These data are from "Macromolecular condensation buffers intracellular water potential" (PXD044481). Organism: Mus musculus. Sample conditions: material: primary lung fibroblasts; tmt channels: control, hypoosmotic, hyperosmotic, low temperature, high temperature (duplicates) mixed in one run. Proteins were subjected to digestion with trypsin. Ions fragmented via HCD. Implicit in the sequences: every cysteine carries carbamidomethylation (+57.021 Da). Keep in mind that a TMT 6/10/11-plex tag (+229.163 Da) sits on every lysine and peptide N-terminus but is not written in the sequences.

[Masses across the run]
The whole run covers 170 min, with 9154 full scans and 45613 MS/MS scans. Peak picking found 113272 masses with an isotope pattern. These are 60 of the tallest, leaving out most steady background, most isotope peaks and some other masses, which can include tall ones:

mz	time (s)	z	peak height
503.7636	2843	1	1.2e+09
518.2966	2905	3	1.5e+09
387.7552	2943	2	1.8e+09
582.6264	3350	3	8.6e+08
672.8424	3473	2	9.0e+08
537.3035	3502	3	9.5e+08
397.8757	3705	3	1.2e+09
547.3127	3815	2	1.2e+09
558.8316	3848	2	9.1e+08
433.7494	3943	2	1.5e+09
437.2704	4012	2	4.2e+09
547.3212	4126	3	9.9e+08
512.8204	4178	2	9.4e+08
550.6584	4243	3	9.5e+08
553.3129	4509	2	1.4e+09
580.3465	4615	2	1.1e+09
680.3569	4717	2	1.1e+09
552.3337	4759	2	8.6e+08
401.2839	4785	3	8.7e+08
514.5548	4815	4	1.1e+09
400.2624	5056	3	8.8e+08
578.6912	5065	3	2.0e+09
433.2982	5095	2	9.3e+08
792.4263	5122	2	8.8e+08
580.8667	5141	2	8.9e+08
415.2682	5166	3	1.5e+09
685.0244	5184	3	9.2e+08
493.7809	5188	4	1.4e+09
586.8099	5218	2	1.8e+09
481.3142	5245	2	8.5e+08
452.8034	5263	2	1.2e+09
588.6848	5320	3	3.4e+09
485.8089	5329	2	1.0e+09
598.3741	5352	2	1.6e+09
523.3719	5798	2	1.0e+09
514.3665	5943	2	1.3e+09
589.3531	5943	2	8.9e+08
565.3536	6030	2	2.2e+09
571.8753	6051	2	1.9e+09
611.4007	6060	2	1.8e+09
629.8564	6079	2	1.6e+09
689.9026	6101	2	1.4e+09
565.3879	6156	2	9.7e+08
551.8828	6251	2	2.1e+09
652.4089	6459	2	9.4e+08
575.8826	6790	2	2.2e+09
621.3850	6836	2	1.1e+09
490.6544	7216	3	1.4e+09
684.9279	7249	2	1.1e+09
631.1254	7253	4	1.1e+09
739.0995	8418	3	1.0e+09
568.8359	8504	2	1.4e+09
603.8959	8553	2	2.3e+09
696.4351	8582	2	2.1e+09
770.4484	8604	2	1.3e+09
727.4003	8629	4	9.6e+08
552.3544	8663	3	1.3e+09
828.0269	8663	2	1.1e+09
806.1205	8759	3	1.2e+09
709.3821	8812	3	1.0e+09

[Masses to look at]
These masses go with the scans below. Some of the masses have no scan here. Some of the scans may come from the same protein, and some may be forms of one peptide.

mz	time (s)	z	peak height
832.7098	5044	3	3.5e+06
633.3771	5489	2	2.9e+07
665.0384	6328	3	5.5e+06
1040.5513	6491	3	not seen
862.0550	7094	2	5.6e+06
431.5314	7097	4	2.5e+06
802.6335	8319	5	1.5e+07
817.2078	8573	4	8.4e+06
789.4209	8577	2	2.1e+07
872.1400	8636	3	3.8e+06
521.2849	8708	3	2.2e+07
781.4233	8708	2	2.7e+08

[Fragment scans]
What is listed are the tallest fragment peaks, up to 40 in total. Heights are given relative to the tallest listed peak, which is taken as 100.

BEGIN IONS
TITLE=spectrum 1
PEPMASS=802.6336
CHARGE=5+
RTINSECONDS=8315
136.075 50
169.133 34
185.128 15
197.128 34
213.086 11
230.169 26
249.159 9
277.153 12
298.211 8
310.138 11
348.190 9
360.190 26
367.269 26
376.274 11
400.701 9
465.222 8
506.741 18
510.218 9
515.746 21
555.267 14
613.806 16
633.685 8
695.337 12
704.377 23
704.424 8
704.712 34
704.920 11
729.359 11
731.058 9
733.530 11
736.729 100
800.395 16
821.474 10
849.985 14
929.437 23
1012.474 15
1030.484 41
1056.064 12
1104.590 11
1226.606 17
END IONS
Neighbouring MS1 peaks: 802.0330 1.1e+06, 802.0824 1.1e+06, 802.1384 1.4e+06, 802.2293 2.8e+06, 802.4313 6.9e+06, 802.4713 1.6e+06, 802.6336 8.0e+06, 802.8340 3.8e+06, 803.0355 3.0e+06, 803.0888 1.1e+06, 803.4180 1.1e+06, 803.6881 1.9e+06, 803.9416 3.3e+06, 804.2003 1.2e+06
Assigned peaks: 736.729 -> y16^3; 136.075 -> imm Y; 1030.484 -> b8; 704.712 -> y15^3+i; 169.133 -> int PV-28; 197.128 -> int PV; 360.190 -> int PVY; 230.169 -> whole tag; 367.269 -> y2^2; 704.377 -> y15^3; 929.437 -> b7; 1226.606 -> b10; 800.395 -> b6; 185.128 -> int LA; 1012.474 -> b8-18; 849.985 -> y11^2; 1056.064 -> y15^2; 277.153 -> int YL; 213.086 -> int PD; 1104.590 -> y16^2; 376.274 -> y1; 704.920 -> y8^2+i; 310.138 -> int PPD; 729.359 -> b5; 733.530 -> y2; 821.474 -> y10^2; 510.218 -> int PPDAE; 348.190 -> int YLA; 249.159 -> int YL-28; 298.211 -> int LAL; 704.424 -> y8^2; 633.685 -> y13^3
Top candidate: SPEEGAETPVYLALLPPDAEGPHGQFVQDKK as its M+2 isotope, probability 0.90
Protein: Carbonyl reductase [NADPH] 1 (Cbr1, P48758)

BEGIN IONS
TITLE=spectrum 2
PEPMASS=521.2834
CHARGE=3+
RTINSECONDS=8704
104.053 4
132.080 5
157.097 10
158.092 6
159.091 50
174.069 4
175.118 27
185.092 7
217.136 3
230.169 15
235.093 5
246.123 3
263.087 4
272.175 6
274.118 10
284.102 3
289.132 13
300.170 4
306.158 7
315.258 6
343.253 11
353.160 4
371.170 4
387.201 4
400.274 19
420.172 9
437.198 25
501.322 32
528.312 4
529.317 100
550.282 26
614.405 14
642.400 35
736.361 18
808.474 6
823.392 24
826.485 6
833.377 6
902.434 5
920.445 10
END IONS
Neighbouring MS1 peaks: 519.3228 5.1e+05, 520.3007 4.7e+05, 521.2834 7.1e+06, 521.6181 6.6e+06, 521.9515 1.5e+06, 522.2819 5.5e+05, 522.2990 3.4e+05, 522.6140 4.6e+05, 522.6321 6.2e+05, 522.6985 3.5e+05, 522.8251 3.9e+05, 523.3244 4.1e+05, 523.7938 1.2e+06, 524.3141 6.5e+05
Assigned peaks: 529.317 -> b3; 159.091 -> imm W; 642.400 -> b4; 501.322 -> a3; 175.118 -> y1; 550.282 -> y4; 437.198 -> y3; 823.392 -> y6; 400.274 -> b2; 736.361 -> y5; 230.169 -> whole tag; 614.405 -> a4; 289.132 -> y2-17; 343.253 -> b1; 157.097 -> int PS-28; 920.445 -> y7; 274.118 -> int SW; 420.172 -> y3-17; 185.092 -> int PS; 306.158 -> y2; 315.258 -> a1; 826.485 -> b6; 808.474 -> b6-18; 272.175 -> int WI-28; 158.092 -> y1-17; 235.093 -> int MM-28; 902.434 -> y7-18; 353.160 -> int PSW-18; 371.170 -> int PSW; 387.201 -> int SWI; 104.053 -> imm M; 263.087 -> int MM; 300.170 -> int WI; 246.123 -> int SW-28
Top candidate: LGELPSWIMMR, probability 0.99
Protein: ATP synthase F(0) complex subunit f, mitochondrial (Atp5mf, P56135)

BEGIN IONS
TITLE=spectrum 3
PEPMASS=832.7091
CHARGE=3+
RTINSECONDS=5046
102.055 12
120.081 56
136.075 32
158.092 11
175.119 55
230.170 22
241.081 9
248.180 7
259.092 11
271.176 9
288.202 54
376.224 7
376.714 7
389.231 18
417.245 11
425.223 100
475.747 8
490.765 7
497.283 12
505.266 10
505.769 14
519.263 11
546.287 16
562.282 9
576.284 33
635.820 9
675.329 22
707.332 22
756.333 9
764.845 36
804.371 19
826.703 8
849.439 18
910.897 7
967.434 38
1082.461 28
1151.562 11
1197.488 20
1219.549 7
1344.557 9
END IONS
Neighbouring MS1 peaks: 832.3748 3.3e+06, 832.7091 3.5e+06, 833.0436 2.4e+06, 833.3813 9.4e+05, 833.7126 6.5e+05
Assigned peaks: 425.223 -> b6^2; 120.081 -> imm F; 175.119 -> y1; 288.202 -> y2; 967.434 -> y7; 764.845 -> b12^2; 576.284 -> b9^2; 136.075 -> imm Y; 1082.461 -> y8; 707.332 -> b11^2; 675.329 -> y5; 230.170 -> whole tag; 1197.488 -> y9; 804.371 -> y6; 849.439 -> b6; 546.287 -> y4; 102.055 -> imm E; 417.245 -> y3; 1151.562 -> b9; 158.092 -> y1-17; 519.263 -> b8^2; 259.092 -> int EE; 271.176 -> y2-17; 756.333 -> b12-17^2; 1344.557 -> y10; 241.081 -> int EE-18; 826.703 -> precursor-17^3; 475.747 -> b7^2; 910.897 -> b14^2
Top candidate: FRGSGDTSNFDDYEEEEIR as its M+1 isotope, probability 0.99
Protein: cAMP-dependent protein kinase catalytic subunit beta (Prkacb, P68181)

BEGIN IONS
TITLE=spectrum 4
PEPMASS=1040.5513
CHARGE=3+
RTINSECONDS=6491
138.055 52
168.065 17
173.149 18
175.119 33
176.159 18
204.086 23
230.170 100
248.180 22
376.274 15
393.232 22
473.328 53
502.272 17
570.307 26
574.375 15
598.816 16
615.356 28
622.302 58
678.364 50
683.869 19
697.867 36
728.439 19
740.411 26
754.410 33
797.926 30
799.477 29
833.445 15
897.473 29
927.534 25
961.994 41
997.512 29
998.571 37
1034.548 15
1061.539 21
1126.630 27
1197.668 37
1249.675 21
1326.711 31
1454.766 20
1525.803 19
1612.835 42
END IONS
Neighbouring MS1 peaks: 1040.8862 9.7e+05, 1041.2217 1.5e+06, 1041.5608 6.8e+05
Assigned peaks: no assignments
Top candidate: no confident match

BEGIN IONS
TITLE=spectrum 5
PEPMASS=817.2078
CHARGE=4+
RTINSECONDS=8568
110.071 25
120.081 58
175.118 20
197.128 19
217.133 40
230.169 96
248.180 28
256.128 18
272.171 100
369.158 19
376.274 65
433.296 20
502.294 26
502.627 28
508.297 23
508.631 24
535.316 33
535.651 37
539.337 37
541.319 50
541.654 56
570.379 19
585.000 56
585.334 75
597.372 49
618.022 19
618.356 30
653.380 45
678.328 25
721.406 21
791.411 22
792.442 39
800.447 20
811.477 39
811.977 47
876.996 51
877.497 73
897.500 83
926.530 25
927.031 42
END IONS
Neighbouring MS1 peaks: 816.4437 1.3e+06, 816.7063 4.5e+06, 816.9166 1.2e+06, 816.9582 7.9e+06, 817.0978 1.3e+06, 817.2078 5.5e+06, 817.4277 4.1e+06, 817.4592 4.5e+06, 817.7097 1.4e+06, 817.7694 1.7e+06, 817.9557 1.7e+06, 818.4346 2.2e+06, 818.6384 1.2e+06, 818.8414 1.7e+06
Assigned peaks: 230.169 -> whole tag; 897.500 -> y5; 585.334 -> b12^3+i; 877.497 -> b12^2+i; 376.274 -> y1; 120.081 -> imm F; 585.000 -> b12^3; 541.654 -> b11^3+i; 876.996 -> b12^2; 541.319 -> b11^3; 597.372 -> b7^2; 811.977 -> b11^2+i; 653.380 -> y3; 927.031 -> b13^2+i; 811.477 -> b11^2; 539.337 -> y2; 618.356 -> b13^3+i; 926.530 -> b13^2; 110.071 -> imm H; 508.631 -> b10^3+i; 508.297 -> b10^3; 800.447 -> y4; 570.379 -> b4; 618.022 -> b13^3
Top candidate: GAVLHEKPMTVMVLTATEPFNYK as its M+2 isotope, probability 0.99
Protein: Interferon-activable protein 202 (Ifi202, Q9R002)

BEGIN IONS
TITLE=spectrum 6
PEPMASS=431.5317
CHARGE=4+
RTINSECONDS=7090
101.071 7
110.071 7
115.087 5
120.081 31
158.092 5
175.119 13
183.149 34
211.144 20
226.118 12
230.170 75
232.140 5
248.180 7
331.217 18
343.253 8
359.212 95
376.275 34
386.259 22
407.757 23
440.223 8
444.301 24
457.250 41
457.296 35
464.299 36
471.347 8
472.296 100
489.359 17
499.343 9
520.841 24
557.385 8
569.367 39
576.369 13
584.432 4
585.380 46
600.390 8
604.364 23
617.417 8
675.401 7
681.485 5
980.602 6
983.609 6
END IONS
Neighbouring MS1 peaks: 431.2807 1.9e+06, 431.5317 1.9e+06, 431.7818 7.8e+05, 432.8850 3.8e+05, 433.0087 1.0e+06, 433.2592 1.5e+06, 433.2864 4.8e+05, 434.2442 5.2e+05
Assigned peaks: 472.296 -> b2; 359.212 -> b1; 230.170 -> whole tag; 585.380 -> b3; 457.250 -> y4; 569.367 -> y8^2; 464.299 -> y6^2; 183.149 -> int LP-28; 444.301 -> a2; 520.841 -> y7^2; 407.757 -> y5^2; 211.144 -> int LP; 331.217 -> a1; 175.119 -> y1; 226.118 -> int PQ; 471.347 -> int IK; 440.223 -> y4-17; 557.385 -> a3; 101.071 -> imm Q; 681.485 -> int PLIK; 232.140 -> y2; 158.092 -> y1-17; 584.432 -> int LIK
Top candidate: ELLPLIKPQGR as its M+1 isotope, probability 0.99
Protein: Carbonyl reductase [NADPH] 1 (Cbr1, P48758)

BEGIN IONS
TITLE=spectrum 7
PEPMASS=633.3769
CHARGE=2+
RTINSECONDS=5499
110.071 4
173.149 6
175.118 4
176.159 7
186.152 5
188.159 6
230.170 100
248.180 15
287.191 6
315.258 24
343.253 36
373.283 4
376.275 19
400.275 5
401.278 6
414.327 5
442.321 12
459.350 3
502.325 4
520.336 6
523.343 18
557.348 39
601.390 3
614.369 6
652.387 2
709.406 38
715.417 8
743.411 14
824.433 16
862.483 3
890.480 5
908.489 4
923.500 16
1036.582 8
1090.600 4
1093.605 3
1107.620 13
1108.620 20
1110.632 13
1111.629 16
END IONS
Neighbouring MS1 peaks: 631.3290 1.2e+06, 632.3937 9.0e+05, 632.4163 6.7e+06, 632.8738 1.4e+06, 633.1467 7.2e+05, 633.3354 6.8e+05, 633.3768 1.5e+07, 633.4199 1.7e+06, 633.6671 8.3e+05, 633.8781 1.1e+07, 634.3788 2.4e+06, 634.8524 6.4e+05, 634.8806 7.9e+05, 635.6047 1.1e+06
Assigned peaks: 230.170 -> whole tag; 557.348 -> b3; 709.406 -> y4; 343.253 -> b1; 315.258 -> a1; 376.275 -> y1; 523.343 -> y2; 923.500 -> y6; 824.433 -> y5; 743.411 -> b5; 442.321 -> b2; 715.417 -> a5; 614.369 -> b4; 890.480 -> b6; 414.327 -> a2; 862.483 -> a6; 652.387 -> y3
Top candidate: LVDGEFK, probability 0.99
Protein: Interferon-activable protein 202 (Ifi202, Q9R002)

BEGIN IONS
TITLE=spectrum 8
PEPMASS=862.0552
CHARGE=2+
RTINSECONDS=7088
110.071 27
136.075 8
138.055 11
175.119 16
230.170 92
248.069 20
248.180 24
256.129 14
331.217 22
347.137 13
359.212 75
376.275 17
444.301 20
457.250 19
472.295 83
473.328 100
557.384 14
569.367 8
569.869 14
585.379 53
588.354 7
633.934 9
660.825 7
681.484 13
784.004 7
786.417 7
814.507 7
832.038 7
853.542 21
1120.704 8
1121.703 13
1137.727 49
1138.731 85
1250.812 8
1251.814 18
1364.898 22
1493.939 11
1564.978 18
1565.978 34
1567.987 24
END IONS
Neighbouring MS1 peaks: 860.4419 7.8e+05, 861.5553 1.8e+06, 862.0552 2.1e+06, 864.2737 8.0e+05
Assigned peaks: 230.170 -> whole tag; 1138.731 -> y8+i; 472.295 -> b2; 359.212 -> b1; 585.379 -> b3; 1137.727 -> y8; 331.217 -> a1; 444.301 -> a2; 457.250 -> y4; 1251.814 -> y9+i; 175.119 -> y1; 569.869 -> y8^2+i; 557.384 -> a3; 1121.703 -> y8-17+i; 681.484 -> int PLIK; 1120.704 -> y8-17; 569.367 -> y8^2; 1250.812 -> y9; 814.507 -> y5
Top candidate: ELLPLIKPQGR as its M+1 isotope, probability 0.99
Protein: Carbonyl reductase [NADPH] 1 (Cbr1, P48758)

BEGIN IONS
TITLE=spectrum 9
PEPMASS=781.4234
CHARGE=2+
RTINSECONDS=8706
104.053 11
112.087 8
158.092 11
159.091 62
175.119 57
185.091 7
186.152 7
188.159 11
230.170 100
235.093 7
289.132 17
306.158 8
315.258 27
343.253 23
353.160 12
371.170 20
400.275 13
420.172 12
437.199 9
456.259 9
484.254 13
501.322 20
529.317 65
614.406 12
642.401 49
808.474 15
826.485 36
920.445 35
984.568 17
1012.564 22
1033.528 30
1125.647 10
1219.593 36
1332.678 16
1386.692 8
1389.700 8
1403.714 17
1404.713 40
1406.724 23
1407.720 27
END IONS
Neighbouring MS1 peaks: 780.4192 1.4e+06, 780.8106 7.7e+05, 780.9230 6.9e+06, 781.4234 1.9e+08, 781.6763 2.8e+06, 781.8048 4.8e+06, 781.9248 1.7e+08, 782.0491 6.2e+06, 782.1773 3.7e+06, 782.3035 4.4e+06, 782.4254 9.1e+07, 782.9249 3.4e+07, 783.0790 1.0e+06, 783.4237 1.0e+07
Same neutral mass as scan 2, in a different charge state and at about the same time. The peaks in common include scan 2's b2, b3, b4, b6, y1, y2, y3 and y7.
Assigned peaks: 230.170 -> whole tag; 529.317 -> b3; 159.091 -> imm W; 175.119 -> y1; 642.401 -> b4; 826.485 -> b6; 1219.593 -> y10; 920.445 -> y7; 1033.528 -> y8; 315.258 -> a1; 343.253 -> b1; 1012.564 -> b7; 501.322 -> a3; 371.170 -> int PSW; 289.132 -> y2-17; 984.568 -> a7; 808.474 -> b6-18; 400.275 -> b2; 484.254 -> int LPSW; 353.160 -> int PSW-18; 614.406 -> a4; 420.172 -> y3-17; 104.053 -> imm M; 158.092 -> y1-17; 1125.647 -> b8; 437.199 -> y3; 112.087 -> imm R-17; 306.158 -> y2; 185.091 -> int PS
Top candidate: LGELPSWIMMR, probability 0.99
Protein: ATP synthase F(0) complex subunit f, mitochondrial (Atp5mf, P56135)

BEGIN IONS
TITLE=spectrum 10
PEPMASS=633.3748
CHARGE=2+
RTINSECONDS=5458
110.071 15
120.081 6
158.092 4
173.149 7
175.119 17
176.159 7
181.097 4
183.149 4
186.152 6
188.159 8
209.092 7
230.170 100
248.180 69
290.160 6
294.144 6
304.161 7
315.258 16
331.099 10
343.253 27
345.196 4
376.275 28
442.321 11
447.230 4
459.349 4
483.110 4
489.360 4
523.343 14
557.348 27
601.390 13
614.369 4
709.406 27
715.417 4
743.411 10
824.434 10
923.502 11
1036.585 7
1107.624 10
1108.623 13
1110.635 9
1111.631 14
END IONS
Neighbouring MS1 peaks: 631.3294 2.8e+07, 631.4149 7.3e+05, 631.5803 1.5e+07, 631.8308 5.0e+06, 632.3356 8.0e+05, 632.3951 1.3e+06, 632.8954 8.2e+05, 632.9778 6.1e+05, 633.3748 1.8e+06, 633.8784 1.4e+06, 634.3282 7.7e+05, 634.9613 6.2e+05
Same precursor as scan 7. The peaks in common include that scan's b3, b4, b5, y1, y2, y4, y5 and y6.
Assigned peaks: 230.170 -> whole tag; 376.275 -> y1; 557.348 -> b3; 709.406 -> y4; 343.253 -> b1; 315.258 -> a1; 523.343 -> y2; 442.321 -> b2; 923.502 -> y6; 743.411 -> b5; 824.434 -> y5; 120.081 -> imm F; 715.417 -> a5; 614.369 -> b4
Top candidate: LVDGEFK, probability 0.99
Protein: Interferon-activable protein 202 (Ifi202, Q9R002)

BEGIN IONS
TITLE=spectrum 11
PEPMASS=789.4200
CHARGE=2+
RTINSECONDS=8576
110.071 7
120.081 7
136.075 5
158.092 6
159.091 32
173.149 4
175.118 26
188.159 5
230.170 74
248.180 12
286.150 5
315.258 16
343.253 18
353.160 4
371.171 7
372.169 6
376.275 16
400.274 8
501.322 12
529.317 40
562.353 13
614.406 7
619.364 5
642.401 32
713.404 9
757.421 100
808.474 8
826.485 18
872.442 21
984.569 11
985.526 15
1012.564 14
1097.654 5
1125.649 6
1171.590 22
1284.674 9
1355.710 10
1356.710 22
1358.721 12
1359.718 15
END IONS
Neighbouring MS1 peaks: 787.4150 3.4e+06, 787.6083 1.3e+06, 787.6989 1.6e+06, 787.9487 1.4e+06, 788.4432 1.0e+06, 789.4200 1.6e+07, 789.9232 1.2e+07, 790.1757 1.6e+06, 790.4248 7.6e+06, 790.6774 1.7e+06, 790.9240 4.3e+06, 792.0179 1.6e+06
Compared with scan 9, the neutral mass is about 15.99 Da heavier. Shared peaks include scan 9's b1, b2, b3, b4, b6, b7, b8 and y1.
Assigned peaks: 757.421 -> precursor-64^2; 230.170 -> whole tag; 529.317 -> b3; 159.091 -> imm W; 642.401 -> b4; 175.118 -> y1; 1171.590 -> y10-64; 872.442 -> y7-64; 826.485 -> b6; 343.253 -> b1; 315.258 -> a1; 985.526 -> y8-64; 1012.564 -> b7; 501.322 -> a3; 984.569 -> a7; 400.274 -> b2; 808.474 -> b6-18; 614.406 -> a4; 371.171 -> int PSW; 1125.649 -> b8; 158.092 -> y1-17; 1097.654 -> a8; 353.160 -> int PSW-18
Top candidate: LGELPSWIMM(ox)R, probability 0.50; alternatively LGELPSWIM(ox)MR, probability 0.45
Protein: ATP synthase F(0) complex subunit f, mitochondrial (Atp5mf, P56135)

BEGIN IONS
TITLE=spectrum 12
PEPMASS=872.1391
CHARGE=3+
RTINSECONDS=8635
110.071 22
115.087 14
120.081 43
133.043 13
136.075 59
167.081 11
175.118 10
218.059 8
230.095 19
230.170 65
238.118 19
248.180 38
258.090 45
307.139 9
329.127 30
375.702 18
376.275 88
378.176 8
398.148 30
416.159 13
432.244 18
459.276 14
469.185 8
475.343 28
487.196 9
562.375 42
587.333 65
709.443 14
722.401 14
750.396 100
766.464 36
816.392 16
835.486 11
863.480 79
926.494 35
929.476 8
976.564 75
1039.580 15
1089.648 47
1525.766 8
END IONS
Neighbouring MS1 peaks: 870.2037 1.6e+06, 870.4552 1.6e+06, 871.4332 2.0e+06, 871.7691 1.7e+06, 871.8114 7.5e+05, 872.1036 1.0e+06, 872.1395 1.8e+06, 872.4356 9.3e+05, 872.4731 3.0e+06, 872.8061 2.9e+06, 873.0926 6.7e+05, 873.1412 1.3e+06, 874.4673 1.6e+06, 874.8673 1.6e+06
Assigned peaks: 750.396 -> b5; 376.275 -> y1; 863.480 -> b6; 976.564 -> b7; 587.333 -> b4; 230.170 -> whole tag; 136.075 -> imm Y; 1089.648 -> b8; 258.090 -> int PC; 120.081 -> imm F; 562.375 -> y3; 766.464 -> y5; 926.494 -> y6; 329.127 -> int PCA; 475.343 -> y2; 230.095 -> int PC-28; 1039.580 -> y7; 722.401 -> a5; 709.443 -> y4; 459.276 -> b3; 416.159 -> int PCAS; 133.043 -> imm C(cam); 835.486 -> a6; 487.196 -> int PCASA; 1525.766 -> y12; 218.059 -> int CG
Top candidate: TGAQYILLPCASALCGFSVK, probability 0.99
Protein: Protein FAM234A (Fam234a, Q8C0Z1)

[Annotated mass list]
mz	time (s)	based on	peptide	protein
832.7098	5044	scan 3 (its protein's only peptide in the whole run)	FRGSGDTSNFDDYEEEEIR as its M+1 isotope	Prkacb (rests on one peptide)
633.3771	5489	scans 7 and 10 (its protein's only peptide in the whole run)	LVDGEFK	Ifi202 (rests on one peptide)
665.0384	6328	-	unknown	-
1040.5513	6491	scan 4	unknown	-
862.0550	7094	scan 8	ELLPLIKPQGR as its M+1 isotope	Cbr1
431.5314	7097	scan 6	ELLPLIKPQGR as its M+1 isotope	Cbr1
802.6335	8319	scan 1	SPEEGAETPVYLALLPPDAEGPHGQFVQDKK as its M+2 isotope	Cbr1
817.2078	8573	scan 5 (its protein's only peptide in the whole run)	GAVLHEKPMTVMVLTATEPFNYK as its M+2 isotope	Ifi202 (rests on one peptide)
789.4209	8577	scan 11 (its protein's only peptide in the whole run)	LGELPSWIMM(ox)R (site uncertain)	Atp5mf (rests on one peptide)
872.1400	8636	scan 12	TGAQYILLPCASALCGFSVK	Fam234a
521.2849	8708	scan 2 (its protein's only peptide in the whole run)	LGELPSWIMMR	Atp5mf (rests on one peptide)
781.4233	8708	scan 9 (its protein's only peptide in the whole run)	LGELPSWIMMR	Atp5mf (rests on one peptide)

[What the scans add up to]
- Scans 1, 6 and 8: 2 peptides of Carbonyl reductase [NADPH] 1 (Cbr1, P48758). These scans cover residues 124-134 and 243-273 of its 277 residues.
- Scans 5, 7 and 10: 2 peptides of Interferon-activable protein 202 (Ifi202, Q9R002). These scans cover residues 54-76 and 367-373 of its 445 residues.